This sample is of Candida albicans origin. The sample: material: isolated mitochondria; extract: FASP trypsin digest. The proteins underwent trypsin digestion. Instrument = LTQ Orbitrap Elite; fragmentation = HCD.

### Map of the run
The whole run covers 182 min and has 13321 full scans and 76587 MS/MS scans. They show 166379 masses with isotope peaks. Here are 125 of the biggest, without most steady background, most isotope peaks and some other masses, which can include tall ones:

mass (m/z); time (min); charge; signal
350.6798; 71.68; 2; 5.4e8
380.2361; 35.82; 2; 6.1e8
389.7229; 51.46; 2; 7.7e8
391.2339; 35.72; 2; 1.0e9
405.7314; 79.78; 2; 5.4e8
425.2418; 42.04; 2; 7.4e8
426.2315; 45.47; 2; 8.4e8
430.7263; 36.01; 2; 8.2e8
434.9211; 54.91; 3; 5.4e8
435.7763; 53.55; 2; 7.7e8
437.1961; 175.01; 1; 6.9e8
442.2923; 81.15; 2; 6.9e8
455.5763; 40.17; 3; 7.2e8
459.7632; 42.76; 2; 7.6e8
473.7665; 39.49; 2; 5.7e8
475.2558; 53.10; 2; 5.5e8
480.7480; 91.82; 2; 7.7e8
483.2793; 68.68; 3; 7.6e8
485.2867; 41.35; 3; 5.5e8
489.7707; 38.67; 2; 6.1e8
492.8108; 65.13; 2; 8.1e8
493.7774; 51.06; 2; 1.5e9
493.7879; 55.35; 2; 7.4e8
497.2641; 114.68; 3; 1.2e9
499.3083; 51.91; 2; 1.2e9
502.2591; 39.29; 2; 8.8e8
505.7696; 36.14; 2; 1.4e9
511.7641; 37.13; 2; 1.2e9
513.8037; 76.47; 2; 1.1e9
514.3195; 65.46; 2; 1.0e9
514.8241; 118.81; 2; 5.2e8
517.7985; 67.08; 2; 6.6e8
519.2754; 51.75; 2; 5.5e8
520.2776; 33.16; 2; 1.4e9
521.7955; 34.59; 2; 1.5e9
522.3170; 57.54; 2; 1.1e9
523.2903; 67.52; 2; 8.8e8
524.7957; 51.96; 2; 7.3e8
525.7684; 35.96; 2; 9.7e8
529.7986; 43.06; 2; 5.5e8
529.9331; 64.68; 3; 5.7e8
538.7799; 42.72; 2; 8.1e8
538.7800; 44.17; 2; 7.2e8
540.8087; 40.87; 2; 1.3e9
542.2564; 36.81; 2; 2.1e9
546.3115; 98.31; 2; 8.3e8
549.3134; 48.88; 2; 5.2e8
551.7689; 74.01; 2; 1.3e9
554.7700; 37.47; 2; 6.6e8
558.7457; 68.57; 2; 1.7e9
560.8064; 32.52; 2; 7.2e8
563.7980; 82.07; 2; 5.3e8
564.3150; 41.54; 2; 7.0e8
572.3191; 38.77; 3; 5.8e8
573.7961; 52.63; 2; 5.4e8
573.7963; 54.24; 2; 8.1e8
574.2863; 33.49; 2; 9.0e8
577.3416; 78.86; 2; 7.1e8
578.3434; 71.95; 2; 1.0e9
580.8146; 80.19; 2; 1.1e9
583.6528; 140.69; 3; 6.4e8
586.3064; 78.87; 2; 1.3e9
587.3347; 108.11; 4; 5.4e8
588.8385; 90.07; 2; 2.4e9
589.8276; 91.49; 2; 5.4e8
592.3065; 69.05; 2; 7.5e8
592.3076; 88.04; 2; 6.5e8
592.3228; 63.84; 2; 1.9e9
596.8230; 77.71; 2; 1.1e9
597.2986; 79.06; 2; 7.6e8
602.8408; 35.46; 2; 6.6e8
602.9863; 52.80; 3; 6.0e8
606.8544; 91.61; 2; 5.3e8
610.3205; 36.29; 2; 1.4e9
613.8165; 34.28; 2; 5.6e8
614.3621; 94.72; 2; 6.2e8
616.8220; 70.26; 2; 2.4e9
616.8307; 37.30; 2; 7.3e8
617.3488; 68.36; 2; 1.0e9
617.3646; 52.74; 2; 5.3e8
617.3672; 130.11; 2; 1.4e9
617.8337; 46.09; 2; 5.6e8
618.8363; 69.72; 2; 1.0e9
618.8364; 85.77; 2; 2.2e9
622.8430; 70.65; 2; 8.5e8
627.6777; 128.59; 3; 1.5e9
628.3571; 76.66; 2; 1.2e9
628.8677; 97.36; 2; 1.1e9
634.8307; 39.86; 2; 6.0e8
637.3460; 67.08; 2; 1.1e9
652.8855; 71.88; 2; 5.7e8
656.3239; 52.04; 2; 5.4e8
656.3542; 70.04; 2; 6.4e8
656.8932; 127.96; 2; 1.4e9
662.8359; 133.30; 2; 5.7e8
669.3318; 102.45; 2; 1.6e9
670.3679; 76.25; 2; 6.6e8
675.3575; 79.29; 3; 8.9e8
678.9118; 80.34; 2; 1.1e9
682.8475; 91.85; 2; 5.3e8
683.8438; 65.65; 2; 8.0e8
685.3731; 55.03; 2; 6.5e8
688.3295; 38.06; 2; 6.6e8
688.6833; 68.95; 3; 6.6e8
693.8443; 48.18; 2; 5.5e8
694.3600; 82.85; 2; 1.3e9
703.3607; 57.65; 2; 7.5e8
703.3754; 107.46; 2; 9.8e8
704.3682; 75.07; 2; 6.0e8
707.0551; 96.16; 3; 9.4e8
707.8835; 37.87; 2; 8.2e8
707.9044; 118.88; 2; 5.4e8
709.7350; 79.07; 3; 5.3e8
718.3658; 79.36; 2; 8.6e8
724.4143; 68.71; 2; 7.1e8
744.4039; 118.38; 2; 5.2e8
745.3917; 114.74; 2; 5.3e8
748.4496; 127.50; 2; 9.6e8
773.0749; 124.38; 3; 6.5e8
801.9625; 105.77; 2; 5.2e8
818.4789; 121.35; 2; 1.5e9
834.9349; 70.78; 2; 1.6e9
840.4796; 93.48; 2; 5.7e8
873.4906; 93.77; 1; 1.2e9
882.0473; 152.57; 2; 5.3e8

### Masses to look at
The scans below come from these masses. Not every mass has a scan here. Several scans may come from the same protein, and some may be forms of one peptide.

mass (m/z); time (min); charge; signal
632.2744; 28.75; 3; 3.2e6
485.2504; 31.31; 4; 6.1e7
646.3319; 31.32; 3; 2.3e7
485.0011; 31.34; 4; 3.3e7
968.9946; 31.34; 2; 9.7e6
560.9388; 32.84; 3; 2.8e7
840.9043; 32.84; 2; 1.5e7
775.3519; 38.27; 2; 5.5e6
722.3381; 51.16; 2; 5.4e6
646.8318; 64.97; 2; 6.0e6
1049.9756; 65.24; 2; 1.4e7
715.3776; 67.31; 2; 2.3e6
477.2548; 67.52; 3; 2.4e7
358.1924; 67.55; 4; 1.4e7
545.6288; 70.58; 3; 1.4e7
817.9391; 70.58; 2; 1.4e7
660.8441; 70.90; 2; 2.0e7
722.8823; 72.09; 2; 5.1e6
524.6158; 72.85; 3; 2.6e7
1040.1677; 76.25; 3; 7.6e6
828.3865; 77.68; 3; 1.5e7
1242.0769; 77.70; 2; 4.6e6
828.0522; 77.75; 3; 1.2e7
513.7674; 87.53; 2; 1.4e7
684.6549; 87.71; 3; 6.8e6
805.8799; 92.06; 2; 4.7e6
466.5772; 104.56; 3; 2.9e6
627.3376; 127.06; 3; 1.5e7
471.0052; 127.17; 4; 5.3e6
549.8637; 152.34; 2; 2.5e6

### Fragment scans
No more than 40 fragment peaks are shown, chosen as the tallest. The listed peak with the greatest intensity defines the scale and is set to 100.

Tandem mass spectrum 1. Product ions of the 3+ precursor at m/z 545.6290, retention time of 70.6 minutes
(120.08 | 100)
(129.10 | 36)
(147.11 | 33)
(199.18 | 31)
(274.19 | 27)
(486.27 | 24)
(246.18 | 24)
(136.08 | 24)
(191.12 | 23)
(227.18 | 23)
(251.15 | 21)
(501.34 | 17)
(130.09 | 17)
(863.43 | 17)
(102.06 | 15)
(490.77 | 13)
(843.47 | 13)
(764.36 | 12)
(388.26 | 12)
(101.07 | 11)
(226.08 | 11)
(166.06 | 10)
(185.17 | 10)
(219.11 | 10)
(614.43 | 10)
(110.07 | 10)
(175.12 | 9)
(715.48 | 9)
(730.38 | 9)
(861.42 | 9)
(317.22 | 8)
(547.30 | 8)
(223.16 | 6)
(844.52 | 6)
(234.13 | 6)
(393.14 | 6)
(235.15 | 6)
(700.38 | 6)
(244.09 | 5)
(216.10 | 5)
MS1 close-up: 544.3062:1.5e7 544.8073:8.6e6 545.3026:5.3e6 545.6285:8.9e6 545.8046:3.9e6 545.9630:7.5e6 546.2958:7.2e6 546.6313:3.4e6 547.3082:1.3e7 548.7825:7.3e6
Ion assignments: 147.11 (y1 +K), 246.18 (y2 +V), 861.42 (y7), 219.11 (b2 +FA), 129.10 (y1-H2O), 130.09 (y1-NH3), 700.38 (y12-NH3++), 191.12 (a2), 101.07 (immonium Q), 102.06 (immonium E), 120.08 (immonium F)
Top candidate: FAQSVLKEEEIDVK
Confidence in the match: high, 90%
Source protein: Mcu1p (MCU1, Q5AKZ4)

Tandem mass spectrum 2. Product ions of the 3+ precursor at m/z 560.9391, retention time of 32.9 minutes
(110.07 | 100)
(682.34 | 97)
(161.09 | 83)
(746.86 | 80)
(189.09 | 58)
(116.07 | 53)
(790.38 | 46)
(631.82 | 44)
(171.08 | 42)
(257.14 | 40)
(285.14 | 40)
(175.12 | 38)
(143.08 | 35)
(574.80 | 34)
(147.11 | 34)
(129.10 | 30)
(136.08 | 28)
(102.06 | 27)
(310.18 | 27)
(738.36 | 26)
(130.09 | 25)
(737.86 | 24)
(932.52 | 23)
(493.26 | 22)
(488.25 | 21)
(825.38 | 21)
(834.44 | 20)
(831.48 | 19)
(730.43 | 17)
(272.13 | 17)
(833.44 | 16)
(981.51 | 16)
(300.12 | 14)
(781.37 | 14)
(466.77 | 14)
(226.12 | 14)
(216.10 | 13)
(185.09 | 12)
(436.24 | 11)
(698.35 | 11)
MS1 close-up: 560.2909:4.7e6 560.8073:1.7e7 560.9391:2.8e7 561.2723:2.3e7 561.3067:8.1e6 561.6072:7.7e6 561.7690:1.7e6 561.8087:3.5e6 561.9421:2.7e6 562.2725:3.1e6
Ion assignments: 175.12 (y1 +R), 488.25 (y4 +PSE), 436.24 (y7++ +LNR), 493.26 (y8++ +N), 574.80 (y9++ +Y), 631.82 (y10++ +N), 682.34 (y11++ +T), 746.86 (y12++ +E), 790.38 (y13++ +S), 189.09 (b2 +TS), 737.86 (y12-H2O++), 738.36 (y12-NH3++), 781.37 (y13-H2O++), 171.08 (b2-H2O), 300.12 (b3-H2O), 161.09 (a2), 185.09 (int(PS)), 216.10 (int(TN)), 102.06 (immonium E), 136.08 (immonium Y)
Top candidate: TSETNYNLNRPSER
Confidence in the match: very high, 99%
Source protein: Mcu1p (MCU1, Q5AKZ4)
Looks chimeric with: STTTGHLIYK (2+), giving 147.11 (y1), 310.18 (y2), 698.35 (b7), 730.43 (y6), 831.48 (y7), 932.52 (y8)

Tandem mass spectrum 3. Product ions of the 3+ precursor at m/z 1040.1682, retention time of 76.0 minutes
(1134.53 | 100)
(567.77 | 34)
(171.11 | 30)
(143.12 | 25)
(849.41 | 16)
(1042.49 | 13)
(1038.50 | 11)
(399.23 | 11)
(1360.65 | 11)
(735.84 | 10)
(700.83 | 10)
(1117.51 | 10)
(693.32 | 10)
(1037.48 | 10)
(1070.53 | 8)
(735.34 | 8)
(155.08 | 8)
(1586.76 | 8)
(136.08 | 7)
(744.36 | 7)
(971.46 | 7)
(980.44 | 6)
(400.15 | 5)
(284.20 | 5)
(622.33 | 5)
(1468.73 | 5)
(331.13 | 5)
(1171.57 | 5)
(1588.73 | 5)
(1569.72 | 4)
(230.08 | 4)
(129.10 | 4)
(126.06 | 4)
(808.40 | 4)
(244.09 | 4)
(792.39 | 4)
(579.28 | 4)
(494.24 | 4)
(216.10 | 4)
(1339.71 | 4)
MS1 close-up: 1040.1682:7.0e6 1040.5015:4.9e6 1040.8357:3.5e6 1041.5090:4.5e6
Ion assignments: 579.28 (y6), 693.32 (y7 +N), 792.39 (y8 +V), 849.41 (y9 +G), 1037.48 (y11 +GM), 1134.53 (y12 +P), 567.77 (y12++), 1360.65 (y27++), 171.11 (b2 +AV), 284.20 (b3 +L), 399.23 (b4 +D), 129.10 (y1-H2O), 1117.51 (y12-NH3), 143.12 (a2), 155.08 (int(PG)), 216.10 (int(TN)), 230.08 (int(ND)), 331.13 (int(TND)), 494.24 (int(PPNAN)), 622.33 (int(PPNANK)), 136.08 (immonium Y)
Top candidate: AVLDPPNANKGEYVTNDSVPGMGVNNSSGSK
Confidence in the match: high, 90%
Source protein: Rho family GTPase (RAC1, A0A1D8PDV5)

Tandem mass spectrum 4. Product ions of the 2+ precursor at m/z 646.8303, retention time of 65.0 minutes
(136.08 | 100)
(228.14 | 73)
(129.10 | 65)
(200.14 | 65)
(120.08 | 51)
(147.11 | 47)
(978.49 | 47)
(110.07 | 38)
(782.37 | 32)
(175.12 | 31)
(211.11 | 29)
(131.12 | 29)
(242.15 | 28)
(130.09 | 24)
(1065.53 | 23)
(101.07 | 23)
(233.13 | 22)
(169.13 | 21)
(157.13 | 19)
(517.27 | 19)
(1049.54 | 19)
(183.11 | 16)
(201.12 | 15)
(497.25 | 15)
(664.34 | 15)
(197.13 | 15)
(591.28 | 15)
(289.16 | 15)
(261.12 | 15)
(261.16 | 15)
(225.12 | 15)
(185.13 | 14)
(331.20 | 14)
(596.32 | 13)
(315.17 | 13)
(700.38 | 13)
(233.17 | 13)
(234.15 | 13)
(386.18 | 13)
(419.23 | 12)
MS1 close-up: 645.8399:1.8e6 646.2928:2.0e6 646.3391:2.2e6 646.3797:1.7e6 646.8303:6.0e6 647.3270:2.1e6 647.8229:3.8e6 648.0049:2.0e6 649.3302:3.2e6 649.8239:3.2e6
Ion assignments: 147.11 (y1 +K), 234.15 (y2 +S), 419.23 (y4 +QG), 782.37 (y7 +TFD), 978.49 (y9 +PV), 1065.53 (y10 +S), 228.14 (b2 +NL), 315.17 (b3 +S), 129.10 (y1-H2O), 130.09 (y1-NH3), 211.11 (b2-NH3), 200.14 (a2), 101.07 (immonium Q), 120.08 (immonium F)
Top candidate: NLSPVTFDQGSK
Confidence in the match: very high, 99%
Source protein: Rho family GTPase (RAC1, A0A1D8PDV5)

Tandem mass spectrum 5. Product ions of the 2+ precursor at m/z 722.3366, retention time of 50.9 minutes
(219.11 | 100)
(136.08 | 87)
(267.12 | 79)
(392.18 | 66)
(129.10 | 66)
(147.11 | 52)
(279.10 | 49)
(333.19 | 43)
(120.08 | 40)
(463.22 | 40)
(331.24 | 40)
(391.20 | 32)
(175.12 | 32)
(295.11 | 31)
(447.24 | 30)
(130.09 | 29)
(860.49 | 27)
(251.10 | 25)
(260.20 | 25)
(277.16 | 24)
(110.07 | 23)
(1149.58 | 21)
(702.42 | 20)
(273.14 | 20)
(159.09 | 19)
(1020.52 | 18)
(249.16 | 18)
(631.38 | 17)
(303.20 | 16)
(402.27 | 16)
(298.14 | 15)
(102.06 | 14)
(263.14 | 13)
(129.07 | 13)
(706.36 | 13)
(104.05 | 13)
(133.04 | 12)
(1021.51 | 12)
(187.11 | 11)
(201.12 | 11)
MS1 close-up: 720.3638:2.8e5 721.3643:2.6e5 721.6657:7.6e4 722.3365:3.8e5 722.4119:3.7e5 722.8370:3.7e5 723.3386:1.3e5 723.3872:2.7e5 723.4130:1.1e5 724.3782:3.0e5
Ion assignments: 147.11 (y1 +K), 303.20 (y3 +GV), 402.27 (y4 +V), 631.38 (y6 +TQ), 702.42 (y7 +A), 860.49 (y9 +SA), 1020.52 (y10 +C(cam)), 295.11 (b2 +YM), 129.10 (y1-H2O), 130.09 (y1-NH3), 267.12 (a2), 102.06 (immonium E), 104.05 (immonium M), 133.04 (immonium C(cam)), 136.08 (immonium Y)
Top candidate: YMEC(cam)SAATQVGVK
Confidence in the match: very high, 99%
Source protein: Rho family GTPase (RAC1, A0A1D8PDV5)

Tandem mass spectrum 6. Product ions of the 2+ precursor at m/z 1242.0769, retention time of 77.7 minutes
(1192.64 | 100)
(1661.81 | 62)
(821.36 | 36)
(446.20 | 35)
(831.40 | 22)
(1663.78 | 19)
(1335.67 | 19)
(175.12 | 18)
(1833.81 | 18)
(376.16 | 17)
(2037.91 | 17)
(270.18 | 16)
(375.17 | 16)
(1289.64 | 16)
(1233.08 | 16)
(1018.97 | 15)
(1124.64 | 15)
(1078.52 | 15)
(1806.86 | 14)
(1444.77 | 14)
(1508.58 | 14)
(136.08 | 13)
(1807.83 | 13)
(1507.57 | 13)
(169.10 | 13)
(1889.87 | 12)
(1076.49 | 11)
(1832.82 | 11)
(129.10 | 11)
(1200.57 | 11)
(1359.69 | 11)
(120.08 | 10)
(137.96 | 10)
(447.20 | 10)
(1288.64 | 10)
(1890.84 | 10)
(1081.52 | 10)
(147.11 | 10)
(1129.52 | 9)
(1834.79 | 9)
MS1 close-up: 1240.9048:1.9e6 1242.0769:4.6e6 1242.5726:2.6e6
Ion assignments: 147.11 (y1 +K), 1078.52 (y10), 1335.67 (y12 +TR), 1661.81 (y15 +PND), 831.40 (y15++), 1018.97 (y18++ +PYD), 169.10 (b2 +AP), 446.20 (b4 +YN), 821.36 (b7 +PYD), 129.10 (y1-H2O), 1233.08 (parent-NH3++), 375.17 (int(PYN)), 120.08 (immonium F), 136.08 (immonium Y)
Top candidate: APYNPYDPNDTRPPGGYPSEFK picked at isotope +1
Confidence in the match: high, 90%
Source protein: Mcu1p (MCU1, Q5AKZ4)

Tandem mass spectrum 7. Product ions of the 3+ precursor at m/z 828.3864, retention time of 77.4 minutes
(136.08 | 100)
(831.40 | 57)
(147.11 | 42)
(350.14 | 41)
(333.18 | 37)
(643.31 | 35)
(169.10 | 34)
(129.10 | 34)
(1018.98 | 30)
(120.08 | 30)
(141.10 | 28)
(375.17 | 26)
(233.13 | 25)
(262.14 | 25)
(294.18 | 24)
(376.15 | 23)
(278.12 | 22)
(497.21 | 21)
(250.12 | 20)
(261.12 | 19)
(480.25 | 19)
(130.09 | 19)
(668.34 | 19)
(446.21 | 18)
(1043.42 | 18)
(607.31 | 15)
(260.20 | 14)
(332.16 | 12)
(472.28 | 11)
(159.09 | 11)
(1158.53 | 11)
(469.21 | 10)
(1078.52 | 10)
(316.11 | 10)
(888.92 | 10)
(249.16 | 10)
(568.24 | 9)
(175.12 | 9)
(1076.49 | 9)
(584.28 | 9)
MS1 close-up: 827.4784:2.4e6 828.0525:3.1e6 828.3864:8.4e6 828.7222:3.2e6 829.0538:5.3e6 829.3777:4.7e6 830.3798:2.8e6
Ion assignments: 147.11 (y1 +K), 294.18 (y2 +F), 607.31 (y5 +PSE), 1078.52 (y10), 668.34 (y12++ +TR), 831.40 (y15++ +PND), 888.92 (y16++ +D), 1018.98 (y18++ +PY), 169.10 (b2 +AP), 332.16 (b3 +Y), 446.21 (b4 +N), 129.10 (y1-H2O), 130.09 (y1-NH3), 141.10 (a2), 233.13 (int(PY-CO)), 250.12 (int(YN-CO)), 261.12 (int(PY)), 278.12 (int(YN)), 375.17 (int(PYN)), 376.15 (int(PYD)), 584.28 (int(PNDTR)), 120.08 (immonium F), 136.08 (immonium Y)
Top candidate: APYNPYDPNDTRPPGGYPSEFK picked at isotope +1
Confidence in the match: high, 90%
Source protein: Mcu1p (MCU1, Q5AKZ4)

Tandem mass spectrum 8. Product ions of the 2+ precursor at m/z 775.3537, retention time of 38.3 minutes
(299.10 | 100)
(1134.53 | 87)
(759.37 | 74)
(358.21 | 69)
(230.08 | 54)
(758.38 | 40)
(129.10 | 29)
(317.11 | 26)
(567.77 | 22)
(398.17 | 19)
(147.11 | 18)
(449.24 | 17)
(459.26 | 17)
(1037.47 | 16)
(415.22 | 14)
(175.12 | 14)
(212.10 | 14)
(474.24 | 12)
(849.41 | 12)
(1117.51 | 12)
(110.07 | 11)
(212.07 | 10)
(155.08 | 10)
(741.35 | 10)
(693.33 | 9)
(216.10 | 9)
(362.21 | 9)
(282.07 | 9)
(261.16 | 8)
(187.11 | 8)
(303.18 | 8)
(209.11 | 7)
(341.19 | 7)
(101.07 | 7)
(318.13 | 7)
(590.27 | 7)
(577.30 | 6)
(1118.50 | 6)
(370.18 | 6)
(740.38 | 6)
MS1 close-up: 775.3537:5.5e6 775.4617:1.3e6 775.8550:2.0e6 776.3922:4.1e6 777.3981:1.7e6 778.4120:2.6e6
Compared with scan 3, the neutral mass is about 1568.79 Da lighter. Shared peaks include scan 3's y7, y9, y11, y12 and y12++.
Ion assignments: 147.11 (y1 +K), 693.33 (y7), 849.41 (y9 +GV), 1037.47 (y11 +GM), 1134.53 (y12 +P), 567.77 (y12++), 230.08 (b2 +ND), 317.11 (b3 +S), 129.10 (y1-H2O), 1117.51 (y12-NH3), 212.07 (b2-H2O), 299.10 (b3-H2O), 398.17 (b4-H2O), 155.08 (int(PG)), 187.11 (int(SV)), 341.19 (int(SVPG))
Top candidate: NDSVPGMGVNNSSGSK
Confidence in the match: high, 90%
Source protein: Rho family GTPase (RAC1, A0A1D8PDV5)

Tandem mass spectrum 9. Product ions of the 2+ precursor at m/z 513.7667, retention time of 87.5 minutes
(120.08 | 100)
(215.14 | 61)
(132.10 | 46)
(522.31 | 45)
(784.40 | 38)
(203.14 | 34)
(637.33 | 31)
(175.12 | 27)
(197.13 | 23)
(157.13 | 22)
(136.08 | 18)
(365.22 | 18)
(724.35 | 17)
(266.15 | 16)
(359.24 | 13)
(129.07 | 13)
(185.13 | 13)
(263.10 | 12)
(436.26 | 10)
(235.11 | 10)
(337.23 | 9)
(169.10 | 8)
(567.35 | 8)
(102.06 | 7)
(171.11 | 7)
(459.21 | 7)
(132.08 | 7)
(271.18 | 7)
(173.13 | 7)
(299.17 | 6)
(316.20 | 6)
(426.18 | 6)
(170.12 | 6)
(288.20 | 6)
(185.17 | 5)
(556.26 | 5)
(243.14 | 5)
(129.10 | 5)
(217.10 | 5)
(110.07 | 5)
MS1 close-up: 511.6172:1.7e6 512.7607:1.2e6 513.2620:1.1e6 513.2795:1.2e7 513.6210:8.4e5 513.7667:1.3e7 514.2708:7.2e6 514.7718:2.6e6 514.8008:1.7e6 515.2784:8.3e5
Ion assignments: 175.12 (y1 +R), 288.20 (y2 +I), 359.24 (y3 +A), 522.31 (y4 +Y), 637.33 (y5 +D), 784.40 (y6 +F), 243.14 (b2 +EI), 271.18 (y2-NH3), 102.06 (a1), 215.14 (a2), 235.11 (int(YA)), 263.10 (int(FD)), 120.08 (immonium F), 136.08 (immonium Y)
Top candidate: EIFDYAIR
Confidence in the match: very high, 99%
Source protein: Rho family GTPase (RAC1, A0A1D8PDV5)
Looks chimeric with: ALNC(cam)PPAVAL (2+), giving 132.10 (y1), 185.13 (b2), 203.14 (y2), 299.17 (b3), 459.21 (b4), 556.26 (b5), 567.35 (y6), 724.35 (b7)

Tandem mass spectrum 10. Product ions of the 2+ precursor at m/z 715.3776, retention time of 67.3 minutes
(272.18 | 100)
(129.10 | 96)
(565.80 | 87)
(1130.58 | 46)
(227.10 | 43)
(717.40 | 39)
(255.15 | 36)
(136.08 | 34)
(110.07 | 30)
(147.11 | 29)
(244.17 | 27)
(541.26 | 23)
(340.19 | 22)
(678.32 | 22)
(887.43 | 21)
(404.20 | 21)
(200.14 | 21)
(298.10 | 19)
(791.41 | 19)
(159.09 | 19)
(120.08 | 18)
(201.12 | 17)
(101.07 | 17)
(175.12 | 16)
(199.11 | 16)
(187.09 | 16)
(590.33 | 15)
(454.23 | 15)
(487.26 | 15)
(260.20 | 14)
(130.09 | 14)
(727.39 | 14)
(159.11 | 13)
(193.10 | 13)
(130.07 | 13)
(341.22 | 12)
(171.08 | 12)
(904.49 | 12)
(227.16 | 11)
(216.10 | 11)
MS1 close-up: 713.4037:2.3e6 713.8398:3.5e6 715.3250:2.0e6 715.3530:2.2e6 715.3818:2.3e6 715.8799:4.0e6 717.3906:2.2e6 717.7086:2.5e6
Ion assignments: 147.11 (y1 +K), 244.17 (y2 +P), 404.20 (y3 +C(cam)), 541.26 (y4 +H), 678.32 (y5 +H), 791.41 (y6 +L), 904.49 (y7 +I), 1130.58 (y9 +PE), 565.80 (y9++), 129.10 (y1-H2O), 130.09 (y1-NH3), 272.18 (a2), 199.11 (int(PE-CO)), 227.10 (int(PE)), 298.10 (int(HC(cam))), 340.19 (int(IPE)), 590.33 (int(PEILH)), 727.39 (int(PEILHH)), 110.07 (immonium H), 159.09 (immonium W)
Top candidate: WIPEILHHC(cam)PK
Confidence in the match: very high, 99%
Source protein: Rho family GTPase (RAC1, A0A1D8PDV5)

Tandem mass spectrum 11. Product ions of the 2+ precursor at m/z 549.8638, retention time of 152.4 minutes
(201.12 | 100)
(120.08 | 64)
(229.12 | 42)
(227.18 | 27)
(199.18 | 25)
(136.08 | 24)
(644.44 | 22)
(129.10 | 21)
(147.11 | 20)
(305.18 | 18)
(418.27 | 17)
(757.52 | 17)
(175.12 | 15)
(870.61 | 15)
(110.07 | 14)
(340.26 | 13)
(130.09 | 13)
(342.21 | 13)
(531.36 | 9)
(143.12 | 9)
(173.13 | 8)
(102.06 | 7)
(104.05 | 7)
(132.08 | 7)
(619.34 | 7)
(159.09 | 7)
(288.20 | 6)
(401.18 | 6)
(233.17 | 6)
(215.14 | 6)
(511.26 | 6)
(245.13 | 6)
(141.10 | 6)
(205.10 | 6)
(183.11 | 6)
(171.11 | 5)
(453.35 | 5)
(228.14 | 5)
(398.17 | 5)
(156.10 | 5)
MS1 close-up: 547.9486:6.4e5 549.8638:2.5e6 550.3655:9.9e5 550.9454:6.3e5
Ion assignments: 147.11 (y1 +K), 305.18 (y3 +GT), 418.27 (y4 +I), 531.36 (y5 +L), 644.44 (y6 +L), 757.52 (y7 +I), 870.61 (y8 +L), 229.12 (b2 +DI), 342.21 (b3 +L), 129.10 (y1-H2O), 130.09 (y1-NH3), 201.12 (a2), 143.12 (int(IG-CO)), 171.11 (int(IG)), 199.18 (int(IL-CO)), 227.18 (int(IL)), 340.26 (int(ILI)), 453.35 (int(ILIL))
Top candidate: DILILLIGTK
Confidence in the match: very high, 99%
Source protein: Rho family GTPase (RAC1, A0A1D8PDV5)

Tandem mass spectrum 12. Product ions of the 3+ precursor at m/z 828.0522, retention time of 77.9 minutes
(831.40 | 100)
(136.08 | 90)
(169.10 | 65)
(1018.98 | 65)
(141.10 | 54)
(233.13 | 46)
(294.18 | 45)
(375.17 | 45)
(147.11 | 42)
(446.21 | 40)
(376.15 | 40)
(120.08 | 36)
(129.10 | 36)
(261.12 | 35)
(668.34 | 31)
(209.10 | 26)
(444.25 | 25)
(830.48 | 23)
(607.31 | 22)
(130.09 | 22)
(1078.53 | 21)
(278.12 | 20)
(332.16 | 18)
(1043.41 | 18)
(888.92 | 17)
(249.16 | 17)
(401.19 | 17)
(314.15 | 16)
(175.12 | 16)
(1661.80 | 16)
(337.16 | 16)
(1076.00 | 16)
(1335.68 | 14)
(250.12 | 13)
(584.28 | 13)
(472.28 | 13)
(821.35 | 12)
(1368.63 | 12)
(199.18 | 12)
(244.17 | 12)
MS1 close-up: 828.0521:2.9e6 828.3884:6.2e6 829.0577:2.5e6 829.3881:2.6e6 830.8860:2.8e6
Ion assignments: 147.11 (y1 +K), 294.18 (y2 +F), 607.31 (y5 +PSE), 1078.53 (y10), 1335.68 (y12 +TR), 668.34 (y12++), 1661.80 (y15 +PND), 831.40 (y15++), 888.92 (y16++ +D), 1018.98 (y18++ +PY), 1076.00 (y19++ +N), 169.10 (b2 +AP), 332.16 (b3 +Y), 446.21 (b4 +N), 821.35 (b7 +PYD), 129.10 (y1-H2O), 130.09 (y1-NH3), 314.15 (b3-H2O), 141.10 (a2), 233.13 (int(PY-CO)), 250.12 (int(YN-CO)), 261.12 (int(PY)), 278.12 (int(YN)), 375.17 (int(PYN)), 376.15 (int(PYD)), 584.28 (int(PNDTR)), 120.08 (immonium F), 136.08 (immonium Y)
Top candidate: APYNPYDPNDTRPPGGYPSEFK
Confidence in the match: high, 90%
Source protein: Mcu1p (MCU1, Q5AKZ4)

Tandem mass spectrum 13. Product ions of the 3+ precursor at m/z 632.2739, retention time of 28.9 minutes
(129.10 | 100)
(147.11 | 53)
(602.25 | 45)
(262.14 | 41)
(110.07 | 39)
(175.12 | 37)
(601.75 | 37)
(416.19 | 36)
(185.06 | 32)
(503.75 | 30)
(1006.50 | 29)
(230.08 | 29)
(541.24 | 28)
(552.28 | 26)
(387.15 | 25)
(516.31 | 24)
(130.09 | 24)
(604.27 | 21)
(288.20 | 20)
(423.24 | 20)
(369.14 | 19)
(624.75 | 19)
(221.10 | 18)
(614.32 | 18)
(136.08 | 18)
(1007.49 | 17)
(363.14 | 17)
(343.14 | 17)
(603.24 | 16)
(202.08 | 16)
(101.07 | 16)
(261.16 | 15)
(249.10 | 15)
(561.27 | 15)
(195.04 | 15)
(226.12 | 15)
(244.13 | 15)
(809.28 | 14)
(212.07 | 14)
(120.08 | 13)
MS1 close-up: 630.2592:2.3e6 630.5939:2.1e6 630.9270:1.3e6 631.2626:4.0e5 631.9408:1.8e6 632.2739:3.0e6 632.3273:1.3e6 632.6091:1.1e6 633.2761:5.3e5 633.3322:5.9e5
Ion assignments: 175.12 (y1 +R), 423.24 (y3 +FT), 552.28 (y4 +E), 1006.50 (y8), 503.75 (y8++), 230.08 (b2 +DN), 212.07 (b2-H2O), 202.08 (a2), 120.08 (immonium F)
Top candidate: DNSNNNDNPDNKEFTR picked at isotope +1
Confidence in the match: high, 85%
Source protein: Mcu1p (MCU1, Q5AKZ4)

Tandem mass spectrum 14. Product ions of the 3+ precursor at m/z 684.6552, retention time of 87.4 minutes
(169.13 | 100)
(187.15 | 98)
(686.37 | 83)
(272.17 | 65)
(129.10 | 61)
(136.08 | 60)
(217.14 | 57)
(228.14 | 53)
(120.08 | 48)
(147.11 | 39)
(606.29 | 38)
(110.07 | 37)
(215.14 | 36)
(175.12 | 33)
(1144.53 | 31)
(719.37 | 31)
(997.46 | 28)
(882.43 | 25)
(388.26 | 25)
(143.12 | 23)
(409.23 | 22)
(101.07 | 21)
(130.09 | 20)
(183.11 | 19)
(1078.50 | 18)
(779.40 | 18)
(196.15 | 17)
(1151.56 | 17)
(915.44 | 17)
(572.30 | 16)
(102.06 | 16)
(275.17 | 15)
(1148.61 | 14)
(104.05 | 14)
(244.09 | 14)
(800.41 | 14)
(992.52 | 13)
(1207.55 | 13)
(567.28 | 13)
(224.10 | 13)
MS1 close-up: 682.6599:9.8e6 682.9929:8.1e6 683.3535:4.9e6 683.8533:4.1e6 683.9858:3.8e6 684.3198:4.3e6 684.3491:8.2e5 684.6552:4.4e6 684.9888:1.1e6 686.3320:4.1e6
Ion assignments: 175.12 (y1 +R), 272.17 (y2 +P), 409.23 (y3 +H), 572.30 (y4 +Y), 800.41 (y6 +DL), 915.44 (y7 +D), 1078.50 (y8 +Y), 1207.55 (y9 +E), 217.14 (a2), 228.14 (int(GGL)), 101.07 (immonium Q), 102.06 (immonium E), 104.05 (immonium M), 110.07 (immonium H), 136.08 (immonium Y)
Top candidate: LMGGLNEQEYDDLYHPR picked at isotope +2
Confidence in the match: very high, 98%
Source protein: Mcu1p (MCU1, Q5AKZ4)

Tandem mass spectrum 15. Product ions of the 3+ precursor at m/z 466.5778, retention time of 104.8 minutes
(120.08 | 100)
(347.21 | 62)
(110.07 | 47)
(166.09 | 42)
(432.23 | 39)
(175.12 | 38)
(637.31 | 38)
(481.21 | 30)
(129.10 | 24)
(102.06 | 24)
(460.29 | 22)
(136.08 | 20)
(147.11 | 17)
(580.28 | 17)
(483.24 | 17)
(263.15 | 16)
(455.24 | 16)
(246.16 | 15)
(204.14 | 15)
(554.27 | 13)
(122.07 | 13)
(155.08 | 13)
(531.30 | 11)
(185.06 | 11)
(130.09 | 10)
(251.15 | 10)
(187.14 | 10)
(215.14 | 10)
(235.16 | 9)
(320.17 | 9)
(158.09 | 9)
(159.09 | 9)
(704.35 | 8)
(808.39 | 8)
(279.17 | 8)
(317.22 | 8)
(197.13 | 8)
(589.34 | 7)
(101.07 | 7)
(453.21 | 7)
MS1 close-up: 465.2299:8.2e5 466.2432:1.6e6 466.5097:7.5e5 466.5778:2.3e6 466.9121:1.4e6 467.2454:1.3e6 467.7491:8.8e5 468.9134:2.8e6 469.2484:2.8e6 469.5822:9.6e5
Ion assignments: 175.12 (y1 +R), 246.16 (y2 +A), 347.21 (y3 +T), 460.29 (y4 +L), 589.34 (y5 +E), 481.21 (b4), 580.28 (b5 +V), 808.39 (b7 +LD), 158.09 (y1-NH3), 453.21 (a4), 102.06 (immonium E), 110.07 (immonium H)
Top candidate: DDLHVLDELTAR picked at isotope +1
Confidence in the match: very high, 99%
Source protein: Rho family GTPase (RAC1, A0A1D8PDV5)

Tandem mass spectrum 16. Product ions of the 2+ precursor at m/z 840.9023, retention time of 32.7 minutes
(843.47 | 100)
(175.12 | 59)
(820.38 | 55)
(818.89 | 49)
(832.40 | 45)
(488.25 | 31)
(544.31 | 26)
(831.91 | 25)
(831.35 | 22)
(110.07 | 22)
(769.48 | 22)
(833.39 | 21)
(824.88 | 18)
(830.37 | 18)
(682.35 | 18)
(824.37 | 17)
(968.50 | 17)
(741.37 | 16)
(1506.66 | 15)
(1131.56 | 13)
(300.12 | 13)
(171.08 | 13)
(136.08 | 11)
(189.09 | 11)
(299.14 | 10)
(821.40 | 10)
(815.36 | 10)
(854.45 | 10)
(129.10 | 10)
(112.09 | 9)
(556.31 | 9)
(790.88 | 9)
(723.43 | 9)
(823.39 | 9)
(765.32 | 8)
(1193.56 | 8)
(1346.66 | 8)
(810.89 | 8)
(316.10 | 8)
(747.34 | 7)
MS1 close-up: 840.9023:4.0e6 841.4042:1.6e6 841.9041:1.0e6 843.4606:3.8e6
The same neutral mass as scan 2, in a different charge state and at about the same time. The peaks in common include scan 2's b2, y1, y4 and y11++.
Ion assignments: 175.12 (y1 +R), 488.25 (y4 +PSE), 682.35 (y11++), 189.09 (b2 +TS), 1193.56 (b10), 741.37 (y6-NH3), 854.45 (y7-NH3), 968.50 (y8-NH3), 1131.56 (y9-NH3), 1346.66 (y11-NH3), 171.08 (b2-H2O), 300.12 (b3-H2O), 831.91 (parent-H2O++), 832.40 (parent-NH3++), 112.09 (immonium R-NH3), 136.08 (immonium Y)
Top candidate: TSETNYNLNRPSER
Confidence in the match: high, 90%
Source protein: Mcu1p (MCU1, Q5AKZ4)

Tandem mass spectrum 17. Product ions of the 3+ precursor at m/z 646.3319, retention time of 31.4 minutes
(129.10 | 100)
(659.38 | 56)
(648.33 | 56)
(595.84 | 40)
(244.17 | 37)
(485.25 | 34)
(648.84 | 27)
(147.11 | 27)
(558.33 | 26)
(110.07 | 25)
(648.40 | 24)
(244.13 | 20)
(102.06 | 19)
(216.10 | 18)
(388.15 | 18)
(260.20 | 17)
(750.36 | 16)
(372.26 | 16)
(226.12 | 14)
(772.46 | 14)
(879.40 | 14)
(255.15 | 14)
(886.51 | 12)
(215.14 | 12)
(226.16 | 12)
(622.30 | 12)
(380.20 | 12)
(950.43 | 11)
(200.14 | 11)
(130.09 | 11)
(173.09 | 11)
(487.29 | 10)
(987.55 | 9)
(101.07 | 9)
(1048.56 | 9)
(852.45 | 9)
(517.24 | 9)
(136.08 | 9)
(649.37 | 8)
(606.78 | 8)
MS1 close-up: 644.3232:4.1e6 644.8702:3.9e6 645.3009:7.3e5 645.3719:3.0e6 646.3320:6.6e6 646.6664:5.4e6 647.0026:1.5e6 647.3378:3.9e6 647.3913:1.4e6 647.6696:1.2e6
Ion assignments: 147.11 (y1 +K), 244.17 (y2 +P), 372.26 (y3 +K), 487.29 (y4 +D), 558.33 (y5 +A), 659.38 (y6 +T), 772.46 (y7 +I), 886.51 (y8 +N), 987.55 (y9 +T), 380.20 (b3 +ELH), 622.30 (b5 +NQ), 750.36 (b6 +Q), 879.40 (b7 +E), 950.43 (b8 +A), 129.10 (y1-H2O), 130.09 (y1-NH3), 226.16 (y2-H2O), 517.24 (b9-H2O++), 102.06 (a1), 215.14 (a2), 173.09 (int(AT)), 216.10 (int(TN)), 244.13 (int(DK)), 101.07 (immonium Q), 110.07 (immonium H)
Top candidate: ELHNQQEATNITADKPK
Confidence in the match: very high, 99%
Source protein: Mcu1p (MCU1, Q5AKZ4)

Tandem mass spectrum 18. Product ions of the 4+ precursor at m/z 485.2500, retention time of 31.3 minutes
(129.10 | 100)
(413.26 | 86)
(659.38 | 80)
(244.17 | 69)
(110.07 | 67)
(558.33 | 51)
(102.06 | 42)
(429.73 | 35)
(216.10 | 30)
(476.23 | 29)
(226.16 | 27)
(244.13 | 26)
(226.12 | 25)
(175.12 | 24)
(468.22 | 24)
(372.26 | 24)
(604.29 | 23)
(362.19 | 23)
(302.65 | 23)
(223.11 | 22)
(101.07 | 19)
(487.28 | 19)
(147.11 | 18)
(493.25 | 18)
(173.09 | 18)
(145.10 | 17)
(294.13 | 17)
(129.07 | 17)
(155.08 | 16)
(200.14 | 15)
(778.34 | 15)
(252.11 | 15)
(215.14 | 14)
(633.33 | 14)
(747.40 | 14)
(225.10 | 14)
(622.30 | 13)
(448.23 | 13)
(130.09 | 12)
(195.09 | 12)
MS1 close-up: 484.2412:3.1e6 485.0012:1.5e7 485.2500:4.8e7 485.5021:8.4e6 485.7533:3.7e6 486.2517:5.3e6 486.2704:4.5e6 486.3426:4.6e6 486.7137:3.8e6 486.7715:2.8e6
Ion assignments: 147.11 (y1 +K), 244.17 (y2 +P), 372.26 (y3 +K), 558.33 (y5 +AD), 659.38 (y6 +T), 622.30 (b5), 129.10 (y1-H2O), 130.09 (y1-NH3), 226.16 (y2-H2O), 362.19 (b3-H2O), 476.23 (b4-H2O), 604.29 (b5-H2O), 302.65 (b5-H2O++), 102.06 (a1), 215.14 (a2), 145.10 (int(AT-CO)), 155.08 (int(AT-H2O)), 173.09 (int(AT)), 216.10 (int(TN)), 244.13 (int(DK)), 252.11 (int(HN)), 493.25 (int(LHNQ)), 101.07 (immonium Q), 110.07 (immonium H)
Top candidate: ELHNQQEATNITADKPK picked at isotope +1
Confidence in the match: moderate, 80%
Lower-ranked matches: ELHNQQEATN(deam)ITADKPK, very low, 5%
Source protein: Mcu1p (MCU1, Q5AKZ4)

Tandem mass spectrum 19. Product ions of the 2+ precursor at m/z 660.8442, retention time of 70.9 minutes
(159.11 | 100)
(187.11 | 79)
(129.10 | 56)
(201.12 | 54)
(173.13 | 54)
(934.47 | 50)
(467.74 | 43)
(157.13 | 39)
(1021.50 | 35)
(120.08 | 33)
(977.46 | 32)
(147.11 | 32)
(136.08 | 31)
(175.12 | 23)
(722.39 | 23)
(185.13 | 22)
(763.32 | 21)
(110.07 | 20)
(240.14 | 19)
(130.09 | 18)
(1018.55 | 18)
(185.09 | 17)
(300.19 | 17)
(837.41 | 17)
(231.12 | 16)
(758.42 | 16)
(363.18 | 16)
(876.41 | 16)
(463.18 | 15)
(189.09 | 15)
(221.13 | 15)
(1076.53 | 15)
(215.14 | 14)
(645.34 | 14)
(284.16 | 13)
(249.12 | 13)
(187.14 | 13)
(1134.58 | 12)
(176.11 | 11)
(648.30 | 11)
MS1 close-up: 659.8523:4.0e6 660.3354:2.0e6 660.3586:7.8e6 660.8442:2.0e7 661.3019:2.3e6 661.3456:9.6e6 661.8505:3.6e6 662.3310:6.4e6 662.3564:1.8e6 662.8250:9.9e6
Ion assignments: 147.11 (y1 +K), 722.39 (y6), 837.41 (y7 +D), 934.47 (y8 +P), 467.74 (y8++), 1021.50 (y9 +S), 1134.58 (y10 +I), 187.11 (b2 +SV), 300.19 (b3 +I), 129.10 (y1-H2O), 130.09 (y1-NH3), 159.11 (a2), 173.13 (int(IS-CO)), 185.09 (int(SP)), 201.12 (int(IS)), 120.08 (immonium F)
Top candidate: SVISPDSFQNVK
Confidence in the match: very high, 99%
Source protein: Rho family GTPase (RAC1, A0A1D8PDV5)

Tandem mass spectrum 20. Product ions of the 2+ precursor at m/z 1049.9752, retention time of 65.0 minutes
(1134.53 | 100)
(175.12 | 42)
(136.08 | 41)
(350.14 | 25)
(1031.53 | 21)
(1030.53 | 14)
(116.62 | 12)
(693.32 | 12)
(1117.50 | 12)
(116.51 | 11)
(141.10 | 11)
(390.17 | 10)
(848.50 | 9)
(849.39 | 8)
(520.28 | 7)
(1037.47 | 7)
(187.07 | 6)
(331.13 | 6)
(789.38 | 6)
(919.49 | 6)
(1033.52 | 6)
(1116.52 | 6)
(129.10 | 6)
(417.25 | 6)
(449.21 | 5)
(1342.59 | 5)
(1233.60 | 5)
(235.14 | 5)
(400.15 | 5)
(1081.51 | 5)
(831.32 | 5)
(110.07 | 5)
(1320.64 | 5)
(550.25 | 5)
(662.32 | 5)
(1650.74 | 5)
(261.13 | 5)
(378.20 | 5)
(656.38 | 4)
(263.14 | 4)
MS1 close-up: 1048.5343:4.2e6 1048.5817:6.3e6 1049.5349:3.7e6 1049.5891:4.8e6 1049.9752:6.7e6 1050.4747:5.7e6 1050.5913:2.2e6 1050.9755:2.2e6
Compared with scan 8, the neutral mass is about 549.24 Da heavier. Recurring here: scan 8's y7, y9, y11 and y12.
Ion assignments: 378.20 (y4), 693.32 (y7 +NNS), 849.39 (y9 +GV), 1037.47 (y11 +GM), 1134.53 (y12 +P), 1233.60 (y13 +V), 1320.64 (y14 +S), 1650.74 (y17 +TND), 187.07 (b2 +GE), 350.14 (b3 +Y), 449.21 (b4 +V), 550.25 (b5 +T), 129.10 (y1-H2O), 1116.52 (y12-H2O), 1117.50 (y12-NH3), 235.14 (int(YV-CO)), 263.14 (int(YV)), 331.13 (int(TND)), 136.08 (immonium Y)
Top candidate: GEYVTNDSVPGMGVNNSSGSK
Confidence in the match: very high, 99%
Source protein: Rho family GTPase (RAC1, A0A1D8PDV5)

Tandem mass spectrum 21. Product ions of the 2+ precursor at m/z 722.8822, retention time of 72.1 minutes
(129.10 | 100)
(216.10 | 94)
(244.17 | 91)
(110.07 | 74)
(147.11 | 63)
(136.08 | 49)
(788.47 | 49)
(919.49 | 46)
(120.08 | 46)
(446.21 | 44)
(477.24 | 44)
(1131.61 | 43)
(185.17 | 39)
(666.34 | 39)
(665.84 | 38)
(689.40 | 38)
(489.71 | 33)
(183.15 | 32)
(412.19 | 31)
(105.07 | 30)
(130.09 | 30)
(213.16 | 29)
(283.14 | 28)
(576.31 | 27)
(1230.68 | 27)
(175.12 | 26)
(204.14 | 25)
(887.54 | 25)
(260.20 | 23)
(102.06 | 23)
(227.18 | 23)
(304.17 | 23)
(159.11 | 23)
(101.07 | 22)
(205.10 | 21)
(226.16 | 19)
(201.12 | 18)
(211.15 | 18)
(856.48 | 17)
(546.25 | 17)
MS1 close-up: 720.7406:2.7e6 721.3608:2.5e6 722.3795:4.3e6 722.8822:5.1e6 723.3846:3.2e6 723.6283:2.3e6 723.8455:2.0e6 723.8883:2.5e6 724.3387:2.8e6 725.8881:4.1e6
Ion assignments: 147.11 (y1 +K), 244.17 (y2 +P), 919.49 (y9), 665.84 (y13++), 211.15 (b2 +LP), 129.10 (y1-H2O), 130.09 (y1-NH3), 226.16 (y2-H2O), 183.15 (a2), 283.14 (int(PGQ)), 412.19 (int(PGQE)), 101.07 (immonium Q), 102.06 (immonium E), 120.08 (immonium F), 666.34 (y13++ iso1)
Top candidate: LPGQEPSGFSSLPK picked at isotope +1
Confidence in the match: high, 90%
Source protein: Mcu1p (MCU1, Q5AKZ4)

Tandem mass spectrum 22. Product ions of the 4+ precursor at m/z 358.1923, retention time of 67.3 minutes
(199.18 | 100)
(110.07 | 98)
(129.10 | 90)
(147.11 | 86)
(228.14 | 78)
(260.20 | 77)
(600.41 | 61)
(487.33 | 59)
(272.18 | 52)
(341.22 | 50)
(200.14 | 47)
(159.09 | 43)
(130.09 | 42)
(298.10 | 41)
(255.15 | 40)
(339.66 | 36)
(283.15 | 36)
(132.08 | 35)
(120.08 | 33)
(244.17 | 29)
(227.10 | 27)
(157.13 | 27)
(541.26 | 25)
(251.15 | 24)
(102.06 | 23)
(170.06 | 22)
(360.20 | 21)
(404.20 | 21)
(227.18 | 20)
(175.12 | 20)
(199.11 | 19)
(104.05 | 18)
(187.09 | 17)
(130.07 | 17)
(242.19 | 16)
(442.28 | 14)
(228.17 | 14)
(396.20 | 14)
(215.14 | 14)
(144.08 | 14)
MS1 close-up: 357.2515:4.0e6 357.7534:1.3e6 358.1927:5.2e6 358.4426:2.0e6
Same neutral mass as scan 10, in a different charge state and at about the same time. Recurring here: that scan's y1, y2, y3 and y4.
Ion assignments: 147.11 (y1 +K), 244.17 (y2 +P), 404.20 (y3 +C(cam)), 541.26 (y4 +H), 339.66 (y5++ +H), 396.20 (y6++ +L), 129.10 (y1-H2O), 130.09 (y1-NH3), 272.18 (a2), 102.06 (immonium E), 110.07 (immonium H), 159.09 (immonium W)
Top candidate: WIPEILHHC(cam)PK
Confidence in the match: very high, 99%
Source protein: Rho family GTPase (RAC1, A0A1D8PDV5)

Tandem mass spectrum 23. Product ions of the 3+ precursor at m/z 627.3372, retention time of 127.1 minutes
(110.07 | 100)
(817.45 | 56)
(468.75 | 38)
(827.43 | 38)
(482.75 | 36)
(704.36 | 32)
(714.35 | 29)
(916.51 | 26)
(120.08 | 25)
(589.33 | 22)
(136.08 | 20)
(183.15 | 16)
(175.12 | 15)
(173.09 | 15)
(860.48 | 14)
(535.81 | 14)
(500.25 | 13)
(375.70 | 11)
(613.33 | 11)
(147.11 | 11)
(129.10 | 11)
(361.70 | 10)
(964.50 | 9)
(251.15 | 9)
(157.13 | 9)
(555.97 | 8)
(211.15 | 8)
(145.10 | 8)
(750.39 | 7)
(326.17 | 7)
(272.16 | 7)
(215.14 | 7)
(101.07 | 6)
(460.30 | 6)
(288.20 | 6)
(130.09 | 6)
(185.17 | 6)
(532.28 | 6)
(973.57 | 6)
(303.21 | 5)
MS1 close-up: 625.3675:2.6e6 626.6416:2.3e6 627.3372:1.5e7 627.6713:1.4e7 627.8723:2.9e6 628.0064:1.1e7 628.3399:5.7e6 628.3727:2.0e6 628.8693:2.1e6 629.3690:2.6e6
Ion assignments: 175.12 (y1 +R), 460.30 (y4 +LTA), 589.33 (y5 +E), 704.36 (y6 +D), 817.45 (y7 +L), 916.51 (y8 +V), 555.97 (y14+++), 714.35 (b6), 827.43 (b7 +L), 964.50 (b8 +H), 482.75 (b8++), 532.28 (b9++ +V), 145.10 (int(TA-CO)), 173.09 (int(TA)), 215.14 (int(LT)), 251.15 (int(LH)), 500.25 (int(DLRD)), 110.07 (immonium H)
Top candidate: VDLRDDLHVLDELTAR
Confidence in the match: very high, 99%
Source protein: Rho family GTPase (RAC1, A0A1D8PDV5)

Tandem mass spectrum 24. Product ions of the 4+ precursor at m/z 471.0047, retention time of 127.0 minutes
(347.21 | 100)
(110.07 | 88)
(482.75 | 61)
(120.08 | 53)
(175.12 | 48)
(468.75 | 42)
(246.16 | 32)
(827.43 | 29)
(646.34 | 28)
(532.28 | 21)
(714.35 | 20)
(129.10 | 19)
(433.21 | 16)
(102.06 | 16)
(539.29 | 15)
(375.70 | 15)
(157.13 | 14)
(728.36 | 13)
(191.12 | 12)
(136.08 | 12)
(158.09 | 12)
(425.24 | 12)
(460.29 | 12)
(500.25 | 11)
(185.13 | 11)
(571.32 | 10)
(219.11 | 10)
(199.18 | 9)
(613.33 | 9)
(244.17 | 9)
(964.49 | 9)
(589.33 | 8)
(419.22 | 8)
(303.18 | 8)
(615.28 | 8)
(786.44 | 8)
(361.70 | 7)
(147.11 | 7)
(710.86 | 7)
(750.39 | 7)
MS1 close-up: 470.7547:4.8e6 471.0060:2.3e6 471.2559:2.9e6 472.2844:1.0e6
Ion assignments: 175.12 (y1 +R), 246.16 (y2 +A), 347.21 (y3 +T), 460.29 (y4 +L), 589.33 (y5 +E), 714.35 (b6), 827.43 (b7 +L), 964.49 (b8 +H), 482.75 (b8++), 532.28 (b9++ +V), 646.34 (b11++ +LD), 710.86 (b12++ +E), 158.09 (y1-NH3), 571.32 (y5-H2O), 500.25 (int(DLRD)), 102.06 (immonium E), 110.07 (immonium H)
Top candidate: VDLRDDLHVLDELTAR picked at isotope +1
Confidence in the match: very high, 99%
Source protein: Rho family GTPase (RAC1, A0A1D8PDV5)

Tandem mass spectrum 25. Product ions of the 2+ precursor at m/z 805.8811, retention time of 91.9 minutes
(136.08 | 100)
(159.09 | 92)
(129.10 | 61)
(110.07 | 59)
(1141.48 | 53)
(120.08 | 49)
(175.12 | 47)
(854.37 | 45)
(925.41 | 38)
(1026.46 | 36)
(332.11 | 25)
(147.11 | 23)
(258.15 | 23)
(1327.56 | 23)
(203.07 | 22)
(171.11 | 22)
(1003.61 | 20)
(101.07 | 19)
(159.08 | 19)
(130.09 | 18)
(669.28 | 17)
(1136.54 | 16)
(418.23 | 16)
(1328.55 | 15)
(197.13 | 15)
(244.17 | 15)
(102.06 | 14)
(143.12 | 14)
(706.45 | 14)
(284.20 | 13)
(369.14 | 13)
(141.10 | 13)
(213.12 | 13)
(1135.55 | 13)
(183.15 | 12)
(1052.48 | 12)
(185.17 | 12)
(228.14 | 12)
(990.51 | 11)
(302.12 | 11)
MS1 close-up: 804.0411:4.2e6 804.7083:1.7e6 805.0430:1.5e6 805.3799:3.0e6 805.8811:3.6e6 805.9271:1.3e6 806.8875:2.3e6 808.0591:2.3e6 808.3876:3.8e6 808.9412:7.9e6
Ion assignments: 175.12 (y1 +R), 669.28 (y5), 854.37 (y7 +GQ), 925.41 (y8 +A), 1026.46 (y9 +T), 1141.48 (y10 +D), 1327.56 (y11 +W), 171.11 (b2 +LG), 284.20 (b3 +L), 143.12 (a2), 302.12 (int(WD)), 101.07 (immonium Q), 102.06 (immonium E), 136.08 (immonium Y), 159.09 (immonium W)
Top candidate: LGLWDTAGQSEYDR
Confidence in the match: very high, 99%
Source protein: Rho family GTPase (RAC1, A0A1D8PDV5)

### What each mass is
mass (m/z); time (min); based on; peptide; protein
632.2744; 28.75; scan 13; DNSNNNDNPDNKEFTR picked at isotope +1; MCU1
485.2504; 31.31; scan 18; ELHNQQEATNITADKPK picked at isotope +1 (uncertain); MCU1
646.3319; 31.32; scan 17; ELHNQQEATNITADKPK; MCU1
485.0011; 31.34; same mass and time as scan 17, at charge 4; ELHNQQEATNITADKPK; MCU1
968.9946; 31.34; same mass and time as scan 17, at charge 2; ELHNQQEATNITADKPK; MCU1
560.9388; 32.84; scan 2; TSETNYNLNRPSER; MCU1
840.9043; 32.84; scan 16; TSETNYNLNRPSER; MCU1
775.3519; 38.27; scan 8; NDSVPGMGVNNSSGSK; RAC1
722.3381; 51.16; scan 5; YMEC(cam)SAATQVGVK; RAC1
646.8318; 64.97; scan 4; NLSPVTFDQGSK; RAC1
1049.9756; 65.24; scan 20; GEYVTNDSVPGMGVNNSSGSK; RAC1
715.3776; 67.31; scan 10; WIPEILHHC(cam)PK; RAC1
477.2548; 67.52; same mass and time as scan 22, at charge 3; WIPEILHHC(cam)PK; RAC1
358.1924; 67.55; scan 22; WIPEILHHC(cam)PK; RAC1
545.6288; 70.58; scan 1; FAQSVLKEEEIDVK; MCU1
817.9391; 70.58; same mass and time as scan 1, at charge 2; FAQSVLKEEEIDVK; MCU1
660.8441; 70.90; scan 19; SVISPDSFQNVK; RAC1
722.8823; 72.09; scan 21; LPGQEPSGFSSLPK picked at isotope +1; MCU1
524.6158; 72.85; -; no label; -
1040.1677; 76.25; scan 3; AVLDPPNANKGEYVTNDSVPGMGVNNSSGSK; RAC1
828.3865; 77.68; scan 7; APYNPYDPNDTRPPGGYPSEFK picked at isotope +1; MCU1
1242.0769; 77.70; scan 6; APYNPYDPNDTRPPGGYPSEFK picked at isotope +1; MCU1
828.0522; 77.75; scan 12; APYNPYDPNDTRPPGGYPSEFK; MCU1
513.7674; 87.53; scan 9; EIFDYAIR; RAC1
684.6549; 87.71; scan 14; LMGGLNEQEYDDLYHPR picked at isotope +2; MCU1
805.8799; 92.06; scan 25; LGLWDTAGQSEYDR; RAC1
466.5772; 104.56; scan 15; DDLHVLDELTAR picked at isotope +1; RAC1
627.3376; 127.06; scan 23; VDLRDDLHVLDELTAR; RAC1
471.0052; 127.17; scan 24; VDLRDDLHVLDELTAR picked at isotope +1; RAC1
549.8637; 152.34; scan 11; DILILLIGTK; RAC1

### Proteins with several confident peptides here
- Scans 1, 2, 6, 7, 12, 13, 14, 16, 17, 18 and 21: 7 peptides of Mcu1p (MCU1, Q5AKZ4). These scans cover residues 6-21, 33-68, 157-173, 195-208 and 234-264 of its 271 residues.
- Scans 3, 4, 5, 8, 9, 10, 11, 15, 19, 20, 22, 23, 24 and 25: 12 peptides of Rho family GTPase (RAC1, A0A1D8PDV5). These scans cover residues 53-66, 83-94, 97-145 and 155-206 of its 236 residues.